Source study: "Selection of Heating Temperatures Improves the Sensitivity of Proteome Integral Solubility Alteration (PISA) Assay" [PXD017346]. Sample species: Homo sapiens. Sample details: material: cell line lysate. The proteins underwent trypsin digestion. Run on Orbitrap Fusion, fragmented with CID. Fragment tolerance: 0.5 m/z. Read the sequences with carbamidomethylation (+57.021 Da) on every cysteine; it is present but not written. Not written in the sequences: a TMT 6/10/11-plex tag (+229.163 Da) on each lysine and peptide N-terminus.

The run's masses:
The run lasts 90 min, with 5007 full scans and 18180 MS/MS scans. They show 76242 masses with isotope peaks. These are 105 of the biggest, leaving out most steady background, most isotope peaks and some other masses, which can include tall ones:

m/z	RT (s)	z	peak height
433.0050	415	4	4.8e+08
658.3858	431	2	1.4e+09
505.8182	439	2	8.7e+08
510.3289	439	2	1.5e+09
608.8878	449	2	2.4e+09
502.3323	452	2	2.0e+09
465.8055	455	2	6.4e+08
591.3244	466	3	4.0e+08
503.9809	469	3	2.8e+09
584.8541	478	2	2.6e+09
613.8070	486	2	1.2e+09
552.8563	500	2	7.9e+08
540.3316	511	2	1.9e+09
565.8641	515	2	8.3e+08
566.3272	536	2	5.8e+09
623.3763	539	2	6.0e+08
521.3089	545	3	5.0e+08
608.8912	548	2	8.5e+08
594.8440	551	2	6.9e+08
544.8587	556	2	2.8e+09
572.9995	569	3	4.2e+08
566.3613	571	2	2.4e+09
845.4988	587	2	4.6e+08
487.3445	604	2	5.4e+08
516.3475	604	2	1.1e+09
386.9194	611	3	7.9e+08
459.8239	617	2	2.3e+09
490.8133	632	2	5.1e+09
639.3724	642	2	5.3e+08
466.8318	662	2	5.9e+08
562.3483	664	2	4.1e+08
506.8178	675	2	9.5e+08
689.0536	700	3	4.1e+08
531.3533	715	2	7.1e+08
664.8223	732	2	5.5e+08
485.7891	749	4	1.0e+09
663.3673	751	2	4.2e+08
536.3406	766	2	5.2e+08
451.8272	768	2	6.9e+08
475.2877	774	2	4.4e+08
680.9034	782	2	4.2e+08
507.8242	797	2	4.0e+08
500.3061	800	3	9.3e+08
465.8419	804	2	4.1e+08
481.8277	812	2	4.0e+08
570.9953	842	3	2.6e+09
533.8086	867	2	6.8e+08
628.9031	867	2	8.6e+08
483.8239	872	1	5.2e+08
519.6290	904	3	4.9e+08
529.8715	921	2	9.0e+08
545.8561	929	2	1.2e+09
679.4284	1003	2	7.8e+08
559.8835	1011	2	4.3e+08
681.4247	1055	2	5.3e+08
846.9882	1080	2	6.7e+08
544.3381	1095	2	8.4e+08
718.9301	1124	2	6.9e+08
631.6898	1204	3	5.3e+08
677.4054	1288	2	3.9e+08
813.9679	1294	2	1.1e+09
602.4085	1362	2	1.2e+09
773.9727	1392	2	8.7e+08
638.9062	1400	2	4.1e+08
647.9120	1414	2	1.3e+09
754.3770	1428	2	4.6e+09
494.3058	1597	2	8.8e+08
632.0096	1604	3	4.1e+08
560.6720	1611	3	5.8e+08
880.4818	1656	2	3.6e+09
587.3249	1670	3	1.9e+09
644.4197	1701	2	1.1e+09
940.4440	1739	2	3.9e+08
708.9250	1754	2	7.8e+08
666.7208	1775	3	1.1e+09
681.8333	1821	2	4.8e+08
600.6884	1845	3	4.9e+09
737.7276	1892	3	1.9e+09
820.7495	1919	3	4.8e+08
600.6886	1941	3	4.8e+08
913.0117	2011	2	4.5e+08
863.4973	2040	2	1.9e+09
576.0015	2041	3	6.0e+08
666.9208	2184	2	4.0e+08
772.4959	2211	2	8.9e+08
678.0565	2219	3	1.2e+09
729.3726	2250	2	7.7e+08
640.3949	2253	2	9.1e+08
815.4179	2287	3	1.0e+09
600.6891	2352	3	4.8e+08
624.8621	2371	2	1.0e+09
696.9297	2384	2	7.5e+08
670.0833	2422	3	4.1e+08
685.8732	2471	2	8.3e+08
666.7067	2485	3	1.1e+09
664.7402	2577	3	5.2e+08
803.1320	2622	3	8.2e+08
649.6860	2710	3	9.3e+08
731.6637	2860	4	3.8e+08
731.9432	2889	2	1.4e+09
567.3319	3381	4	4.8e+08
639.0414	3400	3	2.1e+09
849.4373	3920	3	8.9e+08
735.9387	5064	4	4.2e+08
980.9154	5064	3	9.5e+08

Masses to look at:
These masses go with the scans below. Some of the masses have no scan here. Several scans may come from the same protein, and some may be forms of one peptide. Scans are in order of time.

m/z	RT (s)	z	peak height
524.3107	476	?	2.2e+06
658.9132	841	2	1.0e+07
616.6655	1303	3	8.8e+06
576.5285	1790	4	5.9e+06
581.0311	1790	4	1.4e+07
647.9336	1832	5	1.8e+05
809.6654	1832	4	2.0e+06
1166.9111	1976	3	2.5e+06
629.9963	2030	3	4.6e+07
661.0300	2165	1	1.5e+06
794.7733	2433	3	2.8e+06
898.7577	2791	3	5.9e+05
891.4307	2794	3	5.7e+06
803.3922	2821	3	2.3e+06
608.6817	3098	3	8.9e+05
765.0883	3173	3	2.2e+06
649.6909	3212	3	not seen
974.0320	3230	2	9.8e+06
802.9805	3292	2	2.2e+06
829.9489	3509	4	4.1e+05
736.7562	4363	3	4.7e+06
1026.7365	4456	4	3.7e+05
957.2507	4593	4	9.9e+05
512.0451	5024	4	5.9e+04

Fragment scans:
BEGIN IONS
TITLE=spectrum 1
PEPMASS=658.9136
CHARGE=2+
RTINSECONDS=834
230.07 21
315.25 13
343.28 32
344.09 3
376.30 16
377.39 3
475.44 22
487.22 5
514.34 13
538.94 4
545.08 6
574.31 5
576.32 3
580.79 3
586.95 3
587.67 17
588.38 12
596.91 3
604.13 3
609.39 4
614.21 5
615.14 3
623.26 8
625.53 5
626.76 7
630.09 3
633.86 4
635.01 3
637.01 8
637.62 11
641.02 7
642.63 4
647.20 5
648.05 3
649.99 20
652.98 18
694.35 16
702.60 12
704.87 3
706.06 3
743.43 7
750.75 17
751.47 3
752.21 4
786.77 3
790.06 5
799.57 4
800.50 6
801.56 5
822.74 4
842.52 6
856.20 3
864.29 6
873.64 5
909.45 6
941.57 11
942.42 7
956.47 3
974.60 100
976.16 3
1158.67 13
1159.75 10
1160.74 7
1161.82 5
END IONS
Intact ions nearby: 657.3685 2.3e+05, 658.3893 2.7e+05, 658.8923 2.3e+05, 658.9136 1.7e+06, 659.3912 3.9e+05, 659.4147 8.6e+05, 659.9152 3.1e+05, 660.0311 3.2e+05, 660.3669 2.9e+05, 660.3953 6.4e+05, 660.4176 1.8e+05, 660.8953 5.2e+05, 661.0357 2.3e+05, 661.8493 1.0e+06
Proposed peptide: LPSSEVVK, probability 95%
Peak assignments: a1 = 315.25 | b1 = 343.28 | y1 = 376.30 | y1 iso1 = 377.39 | y2 = 475.44 | y3 = 574.31 | prec-H2O(2+) = 649.99 | b5 = 743.43 | b6 = 842.52 | b7 = 941.57 | b7 iso1 = 942.42 | y7 = 974.60

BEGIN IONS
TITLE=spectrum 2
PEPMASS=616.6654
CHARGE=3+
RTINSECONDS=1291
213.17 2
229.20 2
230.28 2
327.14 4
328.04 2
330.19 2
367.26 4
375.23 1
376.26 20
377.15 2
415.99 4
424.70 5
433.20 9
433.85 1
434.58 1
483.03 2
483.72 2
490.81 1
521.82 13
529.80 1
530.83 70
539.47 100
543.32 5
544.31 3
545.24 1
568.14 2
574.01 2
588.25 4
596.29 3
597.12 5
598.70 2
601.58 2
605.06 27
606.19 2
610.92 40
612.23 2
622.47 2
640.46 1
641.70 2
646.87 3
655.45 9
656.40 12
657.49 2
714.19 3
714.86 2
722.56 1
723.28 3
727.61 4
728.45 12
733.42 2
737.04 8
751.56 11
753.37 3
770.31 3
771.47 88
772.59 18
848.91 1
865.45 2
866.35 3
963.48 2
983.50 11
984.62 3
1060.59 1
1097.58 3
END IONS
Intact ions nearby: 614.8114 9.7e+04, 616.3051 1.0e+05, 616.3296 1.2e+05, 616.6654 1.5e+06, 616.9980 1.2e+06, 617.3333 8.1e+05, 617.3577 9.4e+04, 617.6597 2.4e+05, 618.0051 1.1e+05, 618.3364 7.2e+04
Proposed peptide: ALELDPDNE[-18.0106]TYK, probability 80%; else ALELDPDNET[-18.0106]YK, probability 5%
Same sequence; the site is what is uncertain.
Peak assignments (top candidate): y1 = 376.26 | y1 iso1 = 377.15 | y5(2+) = 433.20 | y7(2+) or y2 = 539.47 | b3 = 543.32 | b9(2+) = 605.06 | prec-H2O(3+) = 610.92 | b10(2+) = 655.45 | b4 = 656.40 | b4 iso1 = 657.49 | y4-H2O = 733.42 | b11(2+) = 737.04 | y4 = 751.56 | b5-H2O = 753.37 | b5 = 771.47 | b5 iso1 = 772.59 | b7 = 983.50 | b7 iso1 = 984.62 | b8 = 1097.58

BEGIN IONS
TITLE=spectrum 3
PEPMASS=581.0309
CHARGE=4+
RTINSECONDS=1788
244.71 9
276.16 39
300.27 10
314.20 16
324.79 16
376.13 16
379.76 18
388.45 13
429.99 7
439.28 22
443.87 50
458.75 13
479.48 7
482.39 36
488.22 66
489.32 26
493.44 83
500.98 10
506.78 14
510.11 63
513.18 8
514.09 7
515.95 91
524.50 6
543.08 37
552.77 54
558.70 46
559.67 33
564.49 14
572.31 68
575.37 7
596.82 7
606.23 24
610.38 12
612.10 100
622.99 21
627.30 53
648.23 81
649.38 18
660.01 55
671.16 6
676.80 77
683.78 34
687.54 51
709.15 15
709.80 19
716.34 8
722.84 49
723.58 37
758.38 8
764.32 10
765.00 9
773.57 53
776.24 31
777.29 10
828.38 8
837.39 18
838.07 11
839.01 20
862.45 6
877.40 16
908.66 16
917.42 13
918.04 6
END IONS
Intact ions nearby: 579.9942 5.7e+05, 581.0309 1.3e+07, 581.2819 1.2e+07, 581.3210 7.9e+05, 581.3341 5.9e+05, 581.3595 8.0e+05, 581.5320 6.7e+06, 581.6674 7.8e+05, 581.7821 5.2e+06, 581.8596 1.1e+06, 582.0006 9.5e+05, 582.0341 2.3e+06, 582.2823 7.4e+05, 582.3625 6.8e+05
Proposed peptide: HFIMQVVCEATQCPDTR, probability 99%
Peak assignments: y4(2+) = 244.71 | y2 = 276.16 | b3(2+) = 314.20 | y5(2+) = 324.79 | b4(2+) = 379.76 | y7(2+) = 439.28 | b5(2+) = 443.87 | y4 = 488.22 | y4 iso1 = 489.32 | b6(2+) = 493.44 | b8(2+) = 622.99 | b3 = 627.30 | y5 = 648.23 | y5 iso1 = 649.38 | b9(2+) = 687.54 | b10(2+) = 722.84 | b4 = 758.38 | b11-H2O(2+) = 764.32 | b11(2+) = 773.57 | y6 = 776.24 | y6 iso1 = 777.29 | b12-H2O(2+) = 828.38 | b12(2+) = 837.39 | y14-H2O(2+) = 839.01 | y7 = 877.40 | b13(2+) = 917.42

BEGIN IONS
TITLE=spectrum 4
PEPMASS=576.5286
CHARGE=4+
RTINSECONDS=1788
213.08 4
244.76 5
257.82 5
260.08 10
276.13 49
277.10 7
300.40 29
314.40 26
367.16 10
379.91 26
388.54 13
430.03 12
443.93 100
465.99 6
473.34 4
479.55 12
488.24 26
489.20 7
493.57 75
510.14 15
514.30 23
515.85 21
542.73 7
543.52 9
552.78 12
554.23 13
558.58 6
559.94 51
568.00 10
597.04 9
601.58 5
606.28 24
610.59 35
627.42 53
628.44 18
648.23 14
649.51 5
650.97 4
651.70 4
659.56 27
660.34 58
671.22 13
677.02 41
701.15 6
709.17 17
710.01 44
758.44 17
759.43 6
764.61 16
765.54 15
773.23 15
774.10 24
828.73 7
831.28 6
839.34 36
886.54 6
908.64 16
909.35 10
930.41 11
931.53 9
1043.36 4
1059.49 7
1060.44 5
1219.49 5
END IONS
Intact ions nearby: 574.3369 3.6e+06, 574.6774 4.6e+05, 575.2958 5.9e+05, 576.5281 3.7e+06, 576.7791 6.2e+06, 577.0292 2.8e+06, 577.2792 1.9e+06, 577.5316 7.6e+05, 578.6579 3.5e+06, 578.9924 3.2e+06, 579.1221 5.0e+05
Compared with scan 3, this peptide measures about 18.01 Da lighter. The peaks in common include scan 3's b4, b4(2+), b5(2+), b6(2+), y2, y4, y4(2+) and y5. Moved by the same mass, divided by the ion's charge: scan 3's b11(2+) to 764.61, b13(2+) to 908.64.
Proposed peptide: HFIMQVVCEAT[-18.0106]QCPDTR, probability 80%; else HFIMQVVCE[-18.0106]ATQCPDTR, probability 10%
Same sequence; the site is what is uncertain.
Peak assignments (top candidate): y4(2+) = 244.76 | b2(2+) = 257.82 | y2 = 276.13 | b3(2+) = 314.40 | b1 = 367.16 | b4(2+) = 379.91 | b5(2+) = 443.93 | y8(2+) = 465.99 | y4 = 488.24 | y4 iso1 = 489.20 | b6(2+) = 493.57 | b2 = 514.30 | b7(2+) = 542.73 | y10(2+) = 610.59 | b3 = 627.42 | b3 iso1 = 628.44 | y5 = 648.23 | y11-H2O(2+) = 650.97 | y12(2+) = 709.17 | b4 = 758.44 | b4 iso1 = 759.43 | b11(2+) = 764.61 | y13(2+) = 773.23 | y14(2+) = 839.34 | b5 = 886.54 | b13(2+) = 908.64 | y8 = 930.41 | y8 iso1 = 931.53 | y9 = 1059.49 | y9 iso1 = 1060.44 | y10 = 1219.49

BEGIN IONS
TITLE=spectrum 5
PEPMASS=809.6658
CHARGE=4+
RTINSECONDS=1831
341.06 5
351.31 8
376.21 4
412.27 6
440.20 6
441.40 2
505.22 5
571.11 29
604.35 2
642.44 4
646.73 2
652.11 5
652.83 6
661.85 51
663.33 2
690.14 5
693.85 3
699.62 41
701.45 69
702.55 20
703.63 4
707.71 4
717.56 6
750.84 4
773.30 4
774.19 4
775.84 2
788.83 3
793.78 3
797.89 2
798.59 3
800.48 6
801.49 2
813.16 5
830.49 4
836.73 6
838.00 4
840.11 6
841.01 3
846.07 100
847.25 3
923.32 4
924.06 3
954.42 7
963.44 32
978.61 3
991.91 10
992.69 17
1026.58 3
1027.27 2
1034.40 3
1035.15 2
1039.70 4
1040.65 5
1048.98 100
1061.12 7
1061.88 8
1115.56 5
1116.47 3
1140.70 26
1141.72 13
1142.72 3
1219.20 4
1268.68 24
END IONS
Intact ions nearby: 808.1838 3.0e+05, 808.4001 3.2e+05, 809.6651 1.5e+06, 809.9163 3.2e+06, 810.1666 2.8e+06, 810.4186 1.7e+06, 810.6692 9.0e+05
Proposed peptide: ETEQINGNPVPDENGHIPGWVPVEK with a sodium ion in place of a proton (+21.982 Da) (unlocalised), probability 90%
Peak assignments: y4(2+) = 351.31 | y1 = 376.21 | y2 = 505.22 | y8(2+) = 571.11 | y3 = 604.35 | y4 = 701.45 | y4 iso1 = 702.55 | b4 = 717.56 | y5 = 800.48 | y5 iso1 = 801.49 | b5 = 830.49 | y13(2+) = 846.07 | y15(2+) = 963.44 | b16(2+) = 991.91 | y7-NH3 = 1026.58 | b17(2+) = 1048.98 | y17(2+) = 1061.12 | b8 = 1115.56 | b8 iso1 = 1116.47 | y8 = 1140.70 | y8 iso1 = 1141.72

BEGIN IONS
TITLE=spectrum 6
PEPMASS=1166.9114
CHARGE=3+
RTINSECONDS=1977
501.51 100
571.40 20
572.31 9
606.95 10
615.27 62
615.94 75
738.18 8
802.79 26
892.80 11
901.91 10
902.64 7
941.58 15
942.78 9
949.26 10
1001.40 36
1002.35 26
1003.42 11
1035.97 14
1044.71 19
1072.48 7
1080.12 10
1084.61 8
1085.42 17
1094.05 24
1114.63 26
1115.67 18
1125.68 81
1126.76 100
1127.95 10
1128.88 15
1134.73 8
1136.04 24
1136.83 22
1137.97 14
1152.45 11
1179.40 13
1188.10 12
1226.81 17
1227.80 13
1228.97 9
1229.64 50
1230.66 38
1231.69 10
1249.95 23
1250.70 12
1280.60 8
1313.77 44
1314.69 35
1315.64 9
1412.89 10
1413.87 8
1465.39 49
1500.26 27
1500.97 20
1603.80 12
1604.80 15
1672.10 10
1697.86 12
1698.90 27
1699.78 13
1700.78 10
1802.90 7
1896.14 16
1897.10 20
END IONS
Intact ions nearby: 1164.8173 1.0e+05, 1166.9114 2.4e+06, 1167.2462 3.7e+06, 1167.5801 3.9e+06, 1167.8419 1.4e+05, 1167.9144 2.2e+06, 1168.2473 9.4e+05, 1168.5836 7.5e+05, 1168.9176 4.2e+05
Proposed peptide: RDPSSNDIN[+0.9840]GGMEPTPSTVSTPSPSADLLGLR, probability 75%; else RDPSSN[+0.9840]DINGGMEPTPSTVSTPSPSADLLGLR, probability 5%; else another sequence or form, probability 20%
Same sequence; the site is what is uncertain.
Peak assignments (top candidate): b7(2+) = 501.51 | y5 = 571.40 | y5 iso1 = 572.31 | b9(2+) = 615.27 | b12(2+) = 738.18 | y9 = 941.58 | b7 = 1001.40 | b7 iso1 = 1002.35 | b19-H2O(2+) = 1084.61 | b8 = 1114.63 | b8 iso1 = 1115.67 | y11 = 1125.68 | y23-H2O(2+) = 1126.76 | y23(2+) = 1136.04 | y12 = 1226.81 | y12 iso1 = 1227.80 | b9 = 1229.64 | b9 iso1 = 1230.66 | y25(2+) = 1249.95 | y13 = 1313.77 | y13 iso1 = 1314.69 | y14 = 1412.89 | y14 iso1 = 1413.87 | b13 = 1603.80 | y17 = 1697.86 | y19 = 1896.14 | y19 iso1 = 1897.10

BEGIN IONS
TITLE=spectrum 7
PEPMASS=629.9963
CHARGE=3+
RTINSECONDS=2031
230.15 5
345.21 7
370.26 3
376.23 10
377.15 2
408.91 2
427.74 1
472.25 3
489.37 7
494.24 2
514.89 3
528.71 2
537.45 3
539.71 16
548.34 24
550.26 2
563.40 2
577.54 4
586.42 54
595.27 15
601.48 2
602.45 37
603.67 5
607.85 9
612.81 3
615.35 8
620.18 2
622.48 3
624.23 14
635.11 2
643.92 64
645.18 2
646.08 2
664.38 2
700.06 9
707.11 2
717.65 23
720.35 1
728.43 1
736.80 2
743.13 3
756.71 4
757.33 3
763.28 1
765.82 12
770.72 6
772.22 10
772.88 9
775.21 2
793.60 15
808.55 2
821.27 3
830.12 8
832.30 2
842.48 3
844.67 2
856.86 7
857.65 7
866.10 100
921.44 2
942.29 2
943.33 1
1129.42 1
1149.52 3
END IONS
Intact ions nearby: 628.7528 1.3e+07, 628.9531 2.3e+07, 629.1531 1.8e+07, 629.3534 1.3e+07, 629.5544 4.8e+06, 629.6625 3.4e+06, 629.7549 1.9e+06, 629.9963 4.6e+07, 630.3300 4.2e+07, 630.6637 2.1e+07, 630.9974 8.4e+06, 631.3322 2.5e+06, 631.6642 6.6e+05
Proposed peptide: unknown

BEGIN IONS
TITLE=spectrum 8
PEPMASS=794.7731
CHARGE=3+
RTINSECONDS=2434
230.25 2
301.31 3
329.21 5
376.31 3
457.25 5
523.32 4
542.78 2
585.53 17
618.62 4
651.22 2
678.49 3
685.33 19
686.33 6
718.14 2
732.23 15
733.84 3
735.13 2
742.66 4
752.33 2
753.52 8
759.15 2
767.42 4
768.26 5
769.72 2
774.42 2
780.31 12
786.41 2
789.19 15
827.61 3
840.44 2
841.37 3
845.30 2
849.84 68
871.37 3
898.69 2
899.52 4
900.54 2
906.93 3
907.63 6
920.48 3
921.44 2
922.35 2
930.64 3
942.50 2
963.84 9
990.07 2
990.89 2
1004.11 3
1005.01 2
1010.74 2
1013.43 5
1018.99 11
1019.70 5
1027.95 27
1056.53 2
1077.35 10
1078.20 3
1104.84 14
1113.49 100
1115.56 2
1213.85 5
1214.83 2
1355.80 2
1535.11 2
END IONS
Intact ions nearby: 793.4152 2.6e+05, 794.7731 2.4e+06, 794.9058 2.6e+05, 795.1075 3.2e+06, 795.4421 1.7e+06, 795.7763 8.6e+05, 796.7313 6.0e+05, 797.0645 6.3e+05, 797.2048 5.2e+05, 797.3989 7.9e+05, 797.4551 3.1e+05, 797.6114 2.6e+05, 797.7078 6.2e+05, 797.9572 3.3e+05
Proposed peptide: unassigned

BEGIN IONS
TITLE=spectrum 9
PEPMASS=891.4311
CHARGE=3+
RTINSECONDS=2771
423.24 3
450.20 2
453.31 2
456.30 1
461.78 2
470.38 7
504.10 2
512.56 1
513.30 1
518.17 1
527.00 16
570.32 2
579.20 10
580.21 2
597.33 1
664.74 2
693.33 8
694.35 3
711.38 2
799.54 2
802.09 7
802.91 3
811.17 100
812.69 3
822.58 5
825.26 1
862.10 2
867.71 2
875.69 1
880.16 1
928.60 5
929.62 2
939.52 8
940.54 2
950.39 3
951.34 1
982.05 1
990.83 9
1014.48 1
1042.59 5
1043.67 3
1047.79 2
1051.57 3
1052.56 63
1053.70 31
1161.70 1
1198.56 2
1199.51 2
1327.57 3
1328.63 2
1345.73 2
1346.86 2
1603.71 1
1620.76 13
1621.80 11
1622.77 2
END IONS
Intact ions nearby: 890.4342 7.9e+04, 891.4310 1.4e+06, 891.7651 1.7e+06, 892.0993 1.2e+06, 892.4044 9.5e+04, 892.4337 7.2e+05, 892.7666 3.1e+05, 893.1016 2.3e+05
Proposed peptide: GYFNNNIPPVEFTQENPFCR, probability 99%
Peak assignments: b7(2+) = 527.00 | y4 = 579.20 | y4 iso1 = 580.21 | b3 = 597.33 | y5 = 693.33 | b4 = 711.38 | y13(2+) = 811.17 | b6 = 939.52 | b6 iso1 = 940.54 | y7 = 950.39 | y7 iso1 = 951.34 | b15(2+) = 990.83 | b16(2+) = 1047.79 | y8 = 1051.57 | b7 = 1052.56 | b7 iso1 = 1053.70 | y9 = 1198.56 | y9 iso1 = 1199.51 | y10 = 1327.57 | y10 iso1 = 1328.63 | b10 = 1345.73 | b10 iso1 = 1346.86 | y13 = 1620.76

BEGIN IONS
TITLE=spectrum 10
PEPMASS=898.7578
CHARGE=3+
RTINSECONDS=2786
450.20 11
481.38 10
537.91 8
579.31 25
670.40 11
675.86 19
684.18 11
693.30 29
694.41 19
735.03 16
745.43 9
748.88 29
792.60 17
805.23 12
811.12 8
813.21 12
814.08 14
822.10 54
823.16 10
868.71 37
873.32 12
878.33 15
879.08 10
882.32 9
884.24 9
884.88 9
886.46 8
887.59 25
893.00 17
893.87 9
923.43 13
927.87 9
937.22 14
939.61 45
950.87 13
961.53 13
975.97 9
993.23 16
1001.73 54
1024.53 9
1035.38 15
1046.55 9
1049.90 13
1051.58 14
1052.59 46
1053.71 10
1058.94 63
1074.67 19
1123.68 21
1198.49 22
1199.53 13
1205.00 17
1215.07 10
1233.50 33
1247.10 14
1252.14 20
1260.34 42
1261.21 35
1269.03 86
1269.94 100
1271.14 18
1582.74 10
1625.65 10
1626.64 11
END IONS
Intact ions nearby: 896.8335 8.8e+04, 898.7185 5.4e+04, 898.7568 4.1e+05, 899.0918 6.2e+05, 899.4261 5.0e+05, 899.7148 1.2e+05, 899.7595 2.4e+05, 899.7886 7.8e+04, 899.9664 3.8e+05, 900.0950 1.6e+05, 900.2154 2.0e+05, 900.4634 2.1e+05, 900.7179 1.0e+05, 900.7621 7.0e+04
Relative to scan 9, the neutral mass is about 21.98 Da heavier. Shared peaks include scan 9's b6, b7, y4, y5, y8 and y9. Shifted by that mass, divided by the ion's charge: scan 9's b15(2+) to 1001.73, b16(2+) to 1058.94, y13(2+) to 822.10.
Proposed peptide: GYFNNNIPPVEFTQENPFCR, carrying a sodium ion in place of a proton (+21.982 Da) at an undetermined site, probability 90%
Peak assignments: b2 = 450.20 | y4 = 579.31 | y5 = 693.30 | b11(2+) = 748.88 | y13(2+) = 822.10 | y14(2+) = 878.33 | prec-H2O(3+) = 893.00 | b14(2+) = 937.22 | b6 = 939.61 | b15(2+) = 1001.73 | a7 = 1024.53 | y8 = 1051.58 | b7 = 1052.59 | b7 iso1 = 1053.71 | b16(2+) = 1058.94 | y9 = 1198.49 | y9 iso1 = 1199.53 | b19(2+) = 1260.34

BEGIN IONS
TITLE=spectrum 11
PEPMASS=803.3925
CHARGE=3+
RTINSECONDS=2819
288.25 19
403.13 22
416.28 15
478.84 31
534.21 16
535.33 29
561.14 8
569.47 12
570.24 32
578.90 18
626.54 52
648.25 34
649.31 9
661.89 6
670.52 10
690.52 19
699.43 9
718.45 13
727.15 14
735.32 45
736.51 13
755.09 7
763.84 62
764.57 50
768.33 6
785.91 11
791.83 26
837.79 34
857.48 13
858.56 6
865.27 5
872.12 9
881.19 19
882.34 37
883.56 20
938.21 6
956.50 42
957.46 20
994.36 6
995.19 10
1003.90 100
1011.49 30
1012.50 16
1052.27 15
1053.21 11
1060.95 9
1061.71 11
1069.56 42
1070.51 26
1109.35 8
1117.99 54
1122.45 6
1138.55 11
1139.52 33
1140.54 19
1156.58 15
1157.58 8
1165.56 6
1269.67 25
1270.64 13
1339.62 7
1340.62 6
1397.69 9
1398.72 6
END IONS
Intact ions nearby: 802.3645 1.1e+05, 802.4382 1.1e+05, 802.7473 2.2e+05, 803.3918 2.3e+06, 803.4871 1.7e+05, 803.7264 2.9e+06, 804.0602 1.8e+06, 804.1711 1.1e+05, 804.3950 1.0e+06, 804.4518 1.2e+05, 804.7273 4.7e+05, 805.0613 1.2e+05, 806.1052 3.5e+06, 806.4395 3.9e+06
Proposed peptide: ADPDGDGVLSLQEFSNMDLR, probability 99%
Peak assignments: y2 = 288.25 | y3 = 403.13 | b2 = 416.28 | b8(2+) = 478.84 | y4 = 534.21 | b9(2+) = 535.33 | y9(2+) or b10-H2O(2+) = 570.24 | b10(2+) = 578.90 | b11-H2O(2+) or y10(2+) = 626.54 | y5 = 648.25 | y5 iso1 = 649.31 | y11(2+) = 670.52 | b12-H2O(2+) = 690.52 | b12(2+) = 699.43 | y12(2+) = 727.15 | y6 = 735.32 | y6 iso1 = 736.51 | b13-H2O(2+) = 755.09 | b13(2+) = 763.84 | b14(2+) = 837.79 | b7 = 857.48 | b7 iso1 = 858.56 | b15-H2O(2+) = 872.12 | b15(2+) = 881.19 | y7 = 882.34 | b16(2+) = 938.21 | b8 = 956.50 | b8 iso1 = 957.46 | b17(2+) = 1003.90 | y8 = 1011.49 | y8 iso1 = 1012.50 | b18(2+) = 1060.95 | b9 = 1069.56 | b9 iso1 = 1070.51 | b19(2+) = 1117.99 | y9-NH3 = 1122.45 | b10-H2O = 1138.55 | y9 = 1139.52 | y9 iso1 = 1140.54 | b10 = 1156.58 | b10 iso1 = 1157.58 | b11 = 1269.67 | b11 iso1 = 1270.64 | y11 = 1339.62 | y11 iso1 = 1340.62 | b12 = 1397.69 | b12 iso1 = 1398.72

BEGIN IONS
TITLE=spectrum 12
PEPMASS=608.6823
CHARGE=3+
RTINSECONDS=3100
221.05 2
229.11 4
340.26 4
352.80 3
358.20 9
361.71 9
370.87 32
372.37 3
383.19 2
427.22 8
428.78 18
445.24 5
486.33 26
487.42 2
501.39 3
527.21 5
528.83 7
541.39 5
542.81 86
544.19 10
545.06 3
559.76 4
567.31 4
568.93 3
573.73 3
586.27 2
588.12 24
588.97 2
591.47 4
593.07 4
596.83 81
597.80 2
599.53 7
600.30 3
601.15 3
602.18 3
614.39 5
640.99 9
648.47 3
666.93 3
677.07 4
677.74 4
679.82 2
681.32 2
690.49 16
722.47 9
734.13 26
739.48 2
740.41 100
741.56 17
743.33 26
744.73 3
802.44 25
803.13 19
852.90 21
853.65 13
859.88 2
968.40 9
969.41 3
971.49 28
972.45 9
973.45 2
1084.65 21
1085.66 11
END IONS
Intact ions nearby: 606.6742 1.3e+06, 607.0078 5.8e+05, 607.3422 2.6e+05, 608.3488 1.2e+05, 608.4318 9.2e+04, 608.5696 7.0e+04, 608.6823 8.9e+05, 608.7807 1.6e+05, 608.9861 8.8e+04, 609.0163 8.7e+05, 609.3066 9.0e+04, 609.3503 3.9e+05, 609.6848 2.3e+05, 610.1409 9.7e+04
Proposed peptide: LSAIEIDIPVVSHTT, probability 99%
Peak assignments: y2 = 221.05 | y3 = 358.20 | y7-H2O(2+) = 361.71 | y7(2+) = 370.87 | b6(2+) = 428.78 | y4 = 445.24 | b7(2+) = 486.33 | b3 = 501.39 | y10(2+) = 541.39 | b8(2+) = 542.81 | y5 = 544.19 | y5 iso1 = 545.06 | b9(2+) = 591.47 | y11-H2O(2+) = 596.83 | b4 = 614.39 | b10(2+) = 640.99 | b11(2+) = 690.49 | b12(2+) = 734.13 | y7 = 740.41 | b5 = 743.33 | b13(2+) = 802.44 | b14(2+) = 852.90 | y9 = 968.40 | y9 iso1 = 969.41 | b7 = 971.49 | b7 iso1 = 972.45 | b8 = 1084.65 | b8 iso1 = 1085.66

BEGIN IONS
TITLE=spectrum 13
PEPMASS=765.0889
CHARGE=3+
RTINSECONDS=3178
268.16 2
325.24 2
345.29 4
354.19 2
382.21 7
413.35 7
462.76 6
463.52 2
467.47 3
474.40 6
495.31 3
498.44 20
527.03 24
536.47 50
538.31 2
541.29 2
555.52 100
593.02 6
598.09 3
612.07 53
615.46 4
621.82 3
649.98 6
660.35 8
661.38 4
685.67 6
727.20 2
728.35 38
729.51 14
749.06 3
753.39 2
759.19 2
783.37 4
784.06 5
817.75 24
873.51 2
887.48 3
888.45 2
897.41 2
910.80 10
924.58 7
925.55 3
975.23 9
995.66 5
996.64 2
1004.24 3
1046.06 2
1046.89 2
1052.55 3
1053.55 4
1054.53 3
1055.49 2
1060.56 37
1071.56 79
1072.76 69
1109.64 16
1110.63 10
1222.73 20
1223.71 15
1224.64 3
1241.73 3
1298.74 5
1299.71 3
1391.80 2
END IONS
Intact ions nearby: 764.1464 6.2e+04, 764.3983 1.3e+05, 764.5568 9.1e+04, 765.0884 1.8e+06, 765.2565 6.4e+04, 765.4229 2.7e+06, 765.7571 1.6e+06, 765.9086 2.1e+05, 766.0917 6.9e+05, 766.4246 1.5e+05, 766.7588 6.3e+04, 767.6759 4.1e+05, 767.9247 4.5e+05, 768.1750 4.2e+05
Proposed peptide: EGQALPVAGGLPSNLWEGLR, probability 99%
Peak assignments: y3 = 345.29 | y4 = 474.40 | b8(2+) = 498.44 | b9(2+) = 527.03 | y9(2+) = 536.47 | b10(2+) = 555.52 | y10(2+) = 593.02 | b11(2+) = 612.07 | b4 = 615.46 | y12(2+) = 649.98 | y5 = 660.35 | y5 iso1 = 661.38 | y13(2+) = 685.67 | b5 = 728.35 | b5 iso1 = 729.51 | y15(2+) = 783.37 | b15(2+) = 817.75 | y7 = 887.48 | y7 iso1 = 888.45 | b16(2+) = 910.80 | b7 = 924.58 | b7 iso1 = 925.55 | b17(2+) = 975.23 | b8 = 995.66 | b8 iso1 = 996.64 | b9 = 1052.55 | y9-H2O = 1053.55 | b19(2+) = 1060.56 | y9 = 1071.56 | b10 = 1109.64 | b10 iso1 = 1110.63 | b11 = 1222.73 | b11 iso1 = 1223.71 | y11 = 1241.73 | y12 = 1298.74 | y12 iso1 = 1299.71

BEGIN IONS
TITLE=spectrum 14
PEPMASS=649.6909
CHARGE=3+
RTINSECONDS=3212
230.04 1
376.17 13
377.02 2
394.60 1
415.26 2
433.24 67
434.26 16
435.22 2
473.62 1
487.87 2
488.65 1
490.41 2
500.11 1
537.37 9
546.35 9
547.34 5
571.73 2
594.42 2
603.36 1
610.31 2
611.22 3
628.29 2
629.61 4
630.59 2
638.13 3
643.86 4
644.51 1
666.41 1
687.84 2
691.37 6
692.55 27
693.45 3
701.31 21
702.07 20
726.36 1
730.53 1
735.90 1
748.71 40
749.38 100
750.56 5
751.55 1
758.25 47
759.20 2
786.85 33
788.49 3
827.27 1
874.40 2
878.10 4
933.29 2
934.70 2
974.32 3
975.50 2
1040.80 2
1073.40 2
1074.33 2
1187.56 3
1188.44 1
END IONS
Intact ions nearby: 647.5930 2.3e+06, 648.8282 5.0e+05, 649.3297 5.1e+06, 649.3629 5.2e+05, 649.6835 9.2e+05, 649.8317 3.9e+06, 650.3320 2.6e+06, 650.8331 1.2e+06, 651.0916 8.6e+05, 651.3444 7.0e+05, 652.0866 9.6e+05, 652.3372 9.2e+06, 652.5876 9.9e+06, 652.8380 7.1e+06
Proposed peptide: DWCPWVNITLGK, probability 99%
Peak assignments: y1 = 376.17 | y1 iso1 = 377.02 | y2-H2O = 415.26 | y2 = 433.24 | y2 iso1 = 434.26 | b6(2+) = 537.37 | y3 = 546.35 | prec-H2O(3+) = 643.86 | b3 = 691.37 | b9-H2O(2+) = 692.55 | b9(2+) = 701.31 | b10-H2O(2+) = 748.71 | b10(2+) = 758.25 | b11(2+) = 786.85 | b4 = 788.49 | b5 = 974.32 | b5 iso1 = 975.50 | b6 = 1073.40 | b6 iso1 = 1074.33 | b7 = 1187.56 | b7 iso1 = 1188.44

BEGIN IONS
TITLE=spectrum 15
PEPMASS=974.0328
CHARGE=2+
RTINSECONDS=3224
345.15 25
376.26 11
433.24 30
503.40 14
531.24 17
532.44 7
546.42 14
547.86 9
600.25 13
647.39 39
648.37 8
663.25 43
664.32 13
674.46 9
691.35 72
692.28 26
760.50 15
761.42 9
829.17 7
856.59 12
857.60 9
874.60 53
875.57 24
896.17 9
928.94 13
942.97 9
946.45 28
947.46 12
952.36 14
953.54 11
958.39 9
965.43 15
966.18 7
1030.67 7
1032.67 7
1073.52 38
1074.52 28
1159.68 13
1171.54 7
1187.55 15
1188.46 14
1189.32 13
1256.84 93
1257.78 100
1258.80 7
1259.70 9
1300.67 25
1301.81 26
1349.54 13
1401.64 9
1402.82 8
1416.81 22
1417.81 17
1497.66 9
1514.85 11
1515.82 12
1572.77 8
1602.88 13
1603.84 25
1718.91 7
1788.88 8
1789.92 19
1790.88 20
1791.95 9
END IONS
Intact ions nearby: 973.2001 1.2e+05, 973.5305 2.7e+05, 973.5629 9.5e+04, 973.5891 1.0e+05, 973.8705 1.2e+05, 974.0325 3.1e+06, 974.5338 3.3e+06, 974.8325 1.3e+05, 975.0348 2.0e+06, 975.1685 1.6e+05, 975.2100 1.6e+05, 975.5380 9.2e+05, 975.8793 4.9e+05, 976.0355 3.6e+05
The same neutral mass as scan 14, at another charge and at about the same time. The peaks in common include that scan's b3, b6, b7, y1, y2 and y3.
Proposed peptide: DWCPWVNITLGK, probability 99%
Peak assignments: b1 = 345.15 | y1 = 376.26 | y2 = 433.24 | a2 = 503.40 | b2 = 531.24 | y3 = 546.42 | y4 = 647.39 | y4 iso1 = 648.37 | a3 = 663.25 | b3 = 691.35 | b3 iso1 = 692.28 | y5 = 760.50 | y5 iso1 = 761.42 | y6-H2O = 856.59 | y6 = 874.60 | y6 iso1 = 875.57 | a5 = 946.45 | b6 = 1073.52 | b6 iso1 = 1074.52 | y8 = 1159.68 | b7 = 1187.55 | b7 iso1 = 1188.46 | y9 = 1256.84 | b8 = 1300.67 | b8 iso1 = 1301.81 | b9 = 1401.64 | b9 iso1 = 1402.82 | y10 = 1416.81 | y10 iso1 = 1417.81 | b10-NH3 = 1497.66 | b10 = 1514.85 | b10 iso1 = 1515.82 | y11 = 1602.88

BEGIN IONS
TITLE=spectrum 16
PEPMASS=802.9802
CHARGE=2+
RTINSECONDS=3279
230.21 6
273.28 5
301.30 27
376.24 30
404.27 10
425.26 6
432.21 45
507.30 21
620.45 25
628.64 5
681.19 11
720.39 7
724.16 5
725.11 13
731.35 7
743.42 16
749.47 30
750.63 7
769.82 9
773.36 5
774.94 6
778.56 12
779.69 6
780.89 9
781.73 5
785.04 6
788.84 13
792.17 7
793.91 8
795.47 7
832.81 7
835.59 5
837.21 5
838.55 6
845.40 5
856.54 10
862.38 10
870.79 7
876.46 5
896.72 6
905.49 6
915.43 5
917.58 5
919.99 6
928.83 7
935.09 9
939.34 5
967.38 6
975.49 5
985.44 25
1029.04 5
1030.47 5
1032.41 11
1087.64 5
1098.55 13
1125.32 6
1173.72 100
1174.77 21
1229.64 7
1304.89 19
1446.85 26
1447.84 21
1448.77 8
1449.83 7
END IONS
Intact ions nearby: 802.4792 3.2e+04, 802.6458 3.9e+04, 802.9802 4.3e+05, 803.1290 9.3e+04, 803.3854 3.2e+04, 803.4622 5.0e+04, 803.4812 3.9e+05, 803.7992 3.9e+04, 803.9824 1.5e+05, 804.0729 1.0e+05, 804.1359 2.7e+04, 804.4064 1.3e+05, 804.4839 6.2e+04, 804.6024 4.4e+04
Proposed peptide: AMPTLIELMK, probability 99%
Peak assignments: a1 = 273.28 | b1 = 301.30 | y1 = 376.24 | a2 = 404.27 | b2 = 432.21 | y2 = 507.30 | y3 = 620.45 | y4-H2O = 731.35 | b5 = 743.42 | y4 = 749.47 | y4 iso1 = 750.63 | prec-H2O(2+) = 793.91 | b6-H2O = 838.55 | y5-NH3 = 845.40 | b6 = 856.54 | y5 = 862.38 | y6 = 975.49 | b7 = 985.44 | b8 = 1098.55 | y8 = 1173.72 | y8 iso1 = 1174.77 | b9 = 1229.64 | y9 = 1304.89

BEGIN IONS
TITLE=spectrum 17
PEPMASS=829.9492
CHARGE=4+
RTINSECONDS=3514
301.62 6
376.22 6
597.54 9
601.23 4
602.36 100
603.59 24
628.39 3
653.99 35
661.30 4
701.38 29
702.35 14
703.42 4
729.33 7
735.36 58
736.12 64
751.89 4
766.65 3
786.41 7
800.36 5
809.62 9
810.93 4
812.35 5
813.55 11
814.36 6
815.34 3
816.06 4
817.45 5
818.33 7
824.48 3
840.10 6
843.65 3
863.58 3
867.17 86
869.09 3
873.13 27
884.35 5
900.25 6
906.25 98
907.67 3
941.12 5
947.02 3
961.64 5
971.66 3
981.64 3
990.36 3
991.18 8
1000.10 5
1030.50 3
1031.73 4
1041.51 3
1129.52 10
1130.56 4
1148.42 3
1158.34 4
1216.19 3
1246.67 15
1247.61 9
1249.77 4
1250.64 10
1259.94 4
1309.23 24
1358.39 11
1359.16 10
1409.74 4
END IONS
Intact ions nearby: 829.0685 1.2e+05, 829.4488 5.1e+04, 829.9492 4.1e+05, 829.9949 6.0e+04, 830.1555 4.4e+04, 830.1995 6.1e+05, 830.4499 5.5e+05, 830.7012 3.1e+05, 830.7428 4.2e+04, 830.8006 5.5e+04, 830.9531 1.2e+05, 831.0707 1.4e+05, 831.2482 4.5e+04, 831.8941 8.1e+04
Proposed peptide: SLSHIDPDVLYPSLNVTSFDSVVPEK, probability 90%
Peak assignments: y3(2+) = 301.62 | y1 = 376.22 | b9(2+) = 597.54 | y3 = 602.36 | b10(2+) = 653.99 | y4 = 701.38 | y4 iso1 = 702.35 | b11(2+) = 735.36 | y5 = 800.36 | y14-H2O(2+) = 867.17 | b15(2+) = 941.12 | b19(2+) = 1158.34 | b23(2+) = 1358.39

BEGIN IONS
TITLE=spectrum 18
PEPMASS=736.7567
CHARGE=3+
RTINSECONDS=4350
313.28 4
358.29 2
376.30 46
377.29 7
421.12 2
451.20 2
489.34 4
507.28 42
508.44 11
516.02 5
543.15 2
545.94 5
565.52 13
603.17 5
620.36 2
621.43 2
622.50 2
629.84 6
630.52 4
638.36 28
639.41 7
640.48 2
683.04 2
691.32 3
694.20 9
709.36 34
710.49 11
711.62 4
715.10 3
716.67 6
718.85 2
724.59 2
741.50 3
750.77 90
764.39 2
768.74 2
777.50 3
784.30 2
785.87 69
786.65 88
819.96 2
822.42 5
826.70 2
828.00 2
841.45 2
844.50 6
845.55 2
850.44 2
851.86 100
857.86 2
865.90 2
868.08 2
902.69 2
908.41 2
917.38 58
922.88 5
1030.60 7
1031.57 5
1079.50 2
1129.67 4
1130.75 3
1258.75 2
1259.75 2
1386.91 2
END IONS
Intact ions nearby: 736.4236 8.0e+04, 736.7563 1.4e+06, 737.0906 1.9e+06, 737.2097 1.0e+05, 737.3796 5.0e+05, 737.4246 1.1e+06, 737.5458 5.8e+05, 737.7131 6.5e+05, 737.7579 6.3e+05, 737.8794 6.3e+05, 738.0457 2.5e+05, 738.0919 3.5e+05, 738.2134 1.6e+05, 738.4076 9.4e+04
Proposed peptide: FLILQGEVEQIAMMK, probability 99%
Peak assignments: y1 = 376.30 | y2-H2O = 489.34 | y2 = 507.28 | y2 iso1 = 508.44 | b7(2+) = 516.02 | b8(2+) = 565.52 | y3-H2O = 620.36 | b9(2+) = 629.84 | y3 = 638.36 | y3 iso1 = 639.41 | y10(2+) = 683.04 | y4-H2O = 691.32 | b10(2+) = 694.20 | y4 = 709.36 | y4 iso1 = 710.49 | b11-H2O(2+) = 741.50 | b11(2+) = 750.77 | b12(2+) = 785.87 | y5 = 822.42 | b5 = 844.50 | b5 iso1 = 845.55 | b13(2+) = 851.86 | b14(2+) = 917.38 | b7 = 1030.60 | b7 iso1 = 1031.57 | b8 = 1129.67 | b8 iso1 = 1130.75 | b9 = 1258.75 | b9 iso1 = 1259.75

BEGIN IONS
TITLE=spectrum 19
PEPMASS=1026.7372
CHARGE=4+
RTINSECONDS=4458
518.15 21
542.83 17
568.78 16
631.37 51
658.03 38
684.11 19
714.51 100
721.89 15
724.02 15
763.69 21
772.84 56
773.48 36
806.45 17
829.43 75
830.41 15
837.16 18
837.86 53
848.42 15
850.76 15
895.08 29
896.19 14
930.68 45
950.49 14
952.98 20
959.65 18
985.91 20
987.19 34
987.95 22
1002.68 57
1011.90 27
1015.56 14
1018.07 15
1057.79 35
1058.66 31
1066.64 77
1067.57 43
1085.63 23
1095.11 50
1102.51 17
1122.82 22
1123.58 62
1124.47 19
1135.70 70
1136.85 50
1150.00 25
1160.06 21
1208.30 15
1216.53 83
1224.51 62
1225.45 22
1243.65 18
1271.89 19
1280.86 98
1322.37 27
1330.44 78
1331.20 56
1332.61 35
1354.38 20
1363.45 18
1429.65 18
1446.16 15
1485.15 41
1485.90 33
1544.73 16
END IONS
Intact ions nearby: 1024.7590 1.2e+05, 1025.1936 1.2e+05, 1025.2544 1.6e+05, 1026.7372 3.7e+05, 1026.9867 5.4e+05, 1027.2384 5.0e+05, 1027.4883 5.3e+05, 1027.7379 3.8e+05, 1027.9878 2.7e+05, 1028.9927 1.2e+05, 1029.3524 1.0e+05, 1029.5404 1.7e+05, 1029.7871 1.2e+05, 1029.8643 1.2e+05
Proposed peptide: CQIPDSTAETLVEWLQSQMTNGHLPGN[+0.9840]GDVYQER, probability 75%; else another sequence or form, probability 25%
Peak assignments: b2 = 518.15 | b3 = 631.37 | y13(2+) = 721.89 | y15(2+) = 829.43 | y7-H2O or y22-H2O(3+) = 848.42 | y16(2+) = 895.08 | b6 = 930.68 | y18(2+) = 1002.68 | y19(2+) = 1066.64 | b8-NH3 or b17-H2O(2+) = 1085.63 | b8 = 1102.51 | y10 = 1135.70 | y10 iso1 = 1136.85 | y21(2+) = 1216.53 | b19(2+) = 1224.51 | y22-H2O(2+) = 1271.89 | y22(2+) = 1280.86 | y23(2+) = 1330.44 | b10 = 1332.61 | b24(2+) = 1485.15 | b12 = 1544.73

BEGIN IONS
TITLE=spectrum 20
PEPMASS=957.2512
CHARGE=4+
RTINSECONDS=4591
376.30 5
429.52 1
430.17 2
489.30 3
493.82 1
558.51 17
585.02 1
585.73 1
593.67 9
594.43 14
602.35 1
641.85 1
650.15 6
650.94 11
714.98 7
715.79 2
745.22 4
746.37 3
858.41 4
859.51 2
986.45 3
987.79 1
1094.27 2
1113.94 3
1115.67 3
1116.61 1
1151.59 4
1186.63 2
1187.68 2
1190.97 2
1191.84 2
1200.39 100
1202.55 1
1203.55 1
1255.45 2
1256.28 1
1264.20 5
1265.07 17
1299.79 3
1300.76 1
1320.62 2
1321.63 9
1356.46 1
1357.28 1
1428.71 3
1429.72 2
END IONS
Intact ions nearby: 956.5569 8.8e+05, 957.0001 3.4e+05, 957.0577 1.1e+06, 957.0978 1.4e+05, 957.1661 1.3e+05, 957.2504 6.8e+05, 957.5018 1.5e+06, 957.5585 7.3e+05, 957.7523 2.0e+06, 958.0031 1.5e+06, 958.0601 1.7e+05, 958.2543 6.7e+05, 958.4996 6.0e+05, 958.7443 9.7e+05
Proposed peptide: DQGSQLQEALEPDPLLTALESQDCVEQLLK, probability 90%
Peak assignments: y1 = 376.30 | y2 = 489.30 | b8(2+) = 558.51 | b9(2+) = 593.67 | b11(2+) = 714.98 | b5 = 745.22 | b5 iso1 = 746.37 | b6 = 858.41 | b7 = 986.45 | b8 = 1115.67 | b8 iso1 = 1116.61 | y18(2+) = 1151.59 | y20(2+) = 1264.20 | b10 = 1299.79 | b10 iso1 = 1300.76 | b11 = 1428.71 | b11 iso1 = 1429.72

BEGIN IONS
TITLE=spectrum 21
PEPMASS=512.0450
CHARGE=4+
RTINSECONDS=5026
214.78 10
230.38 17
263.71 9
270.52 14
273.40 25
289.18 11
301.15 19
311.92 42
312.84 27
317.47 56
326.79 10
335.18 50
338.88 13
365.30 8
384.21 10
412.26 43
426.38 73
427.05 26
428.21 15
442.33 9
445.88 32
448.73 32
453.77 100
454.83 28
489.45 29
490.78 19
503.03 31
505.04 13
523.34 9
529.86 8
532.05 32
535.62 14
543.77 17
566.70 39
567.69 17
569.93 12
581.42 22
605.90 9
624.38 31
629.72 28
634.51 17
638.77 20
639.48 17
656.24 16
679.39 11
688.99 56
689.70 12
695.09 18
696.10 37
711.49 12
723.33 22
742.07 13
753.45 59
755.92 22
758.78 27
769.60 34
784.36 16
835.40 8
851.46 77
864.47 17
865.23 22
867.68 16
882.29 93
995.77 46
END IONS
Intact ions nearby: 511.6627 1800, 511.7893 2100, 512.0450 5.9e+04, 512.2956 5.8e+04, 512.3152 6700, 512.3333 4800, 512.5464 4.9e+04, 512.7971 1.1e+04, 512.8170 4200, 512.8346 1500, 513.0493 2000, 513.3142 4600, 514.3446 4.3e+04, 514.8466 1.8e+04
Proposed peptide: ISLLLHLLEDELDHR, probability 99%
Peak assignments: y4(2+) = 270.52 | y2 = 311.92 | y5(2+) = 335.18 | y10(3+) = 426.38 | y3 = 427.05 | b6(2+) = 453.77 | b8(2+) = 566.70 | b14(3+) = 624.38 | y10(2+) = 638.77 | b4 = 656.24 | b10(2+) = 688.99 | y11(2+) = 695.09 | b11(2+) = 753.45 | b5 = 769.60 | y6 = 784.36 | b13(2+) = 867.68

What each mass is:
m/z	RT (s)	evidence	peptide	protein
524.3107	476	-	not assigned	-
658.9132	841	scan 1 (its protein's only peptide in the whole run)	LPSSEVVK	TIFA (rests on one peptide)
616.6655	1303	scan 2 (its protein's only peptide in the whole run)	ALELDPDNE[-18.0106]TYK (site uncertain)	SGTA (rests on one peptide)
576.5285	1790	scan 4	HFIMQVVCEAT[-18.0106]QCPDTR (site uncertain)	KPNB1
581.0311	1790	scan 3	HFIMQVVCEATQCPDTR	KPNB1
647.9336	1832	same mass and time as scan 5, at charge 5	ETEQINGNPVPDENGHIPGWVPVEK plus a sodium ion in place of a proton (+21.982 Da), site not determined	RLIG1
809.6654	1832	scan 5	ETEQINGNPVPDENGHIPGWVPVEK plus a sodium ion in place of a proton (+21.982 Da), site not determined	RLIG1
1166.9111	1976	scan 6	RDPSSNDIN[+0.9840]GGMEPTPSTVSTPSPSADLLGLR (uncertain)	AP2A1, if the peptide is right
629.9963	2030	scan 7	not assigned	-
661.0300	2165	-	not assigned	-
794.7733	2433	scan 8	not assigned	-
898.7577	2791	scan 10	GYFNNNIPPVEFTQENPFCR with a sodium ion in place of a proton (+21.982 Da); the site is not settled	NUP54
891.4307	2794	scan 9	GYFNNNIPPVEFTQENPFCR	NUP54
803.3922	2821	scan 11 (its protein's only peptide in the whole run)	ADPDGDGVLSLQEFSNMDLR	P4HTM (rests on one peptide)
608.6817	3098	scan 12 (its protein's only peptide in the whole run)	LSAIEIDIPVVSHTT	CLDN12 (rests on one peptide)
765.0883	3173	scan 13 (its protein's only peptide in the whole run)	EGQALPVAGGLPSNLWEGLR	TUT1 (rests on one peptide)
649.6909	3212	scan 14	DWCPWVNITLGK	ZC3HC1
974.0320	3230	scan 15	DWCPWVNITLGK	ZC3HC1
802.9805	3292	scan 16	AMPTLIELMK	KPNB1
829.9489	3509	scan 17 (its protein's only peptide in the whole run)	SLSHIDPDVLYPSLNVTSFDSVVPEK	ALG2 (rests on one peptide)
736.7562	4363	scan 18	FLILQGEVEQIAMMK	SMC4
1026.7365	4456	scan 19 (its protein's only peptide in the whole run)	CQIPDSTAETLVEWLQSQMTNGHLPGN[+0.9840]GDVYQER (uncertain)	PPFIBP1, if the peptide is right (rests on one peptide)
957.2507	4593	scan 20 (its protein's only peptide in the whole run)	DQGSQLQEALEPDPLLTALESQDCVEQLLK	PPP6R2 (rests on one peptide)
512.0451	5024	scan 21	ISLLLHLLEDELDHR	ZC3HC1

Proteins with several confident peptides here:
- Scans 3, 4 and 16: 2 peptides of Importin subunit beta-1 (KPNB1, Q14974). These scans cover residues 216-232 and 409-418 of its 876 residues.
- Scans 14, 15 and 21: 2 peptides of Zinc finger C3HC-type protein 1 (ZC3HC1, Q86WB0). These scans cover residues 214-228 and 427-438 of its 502 residues.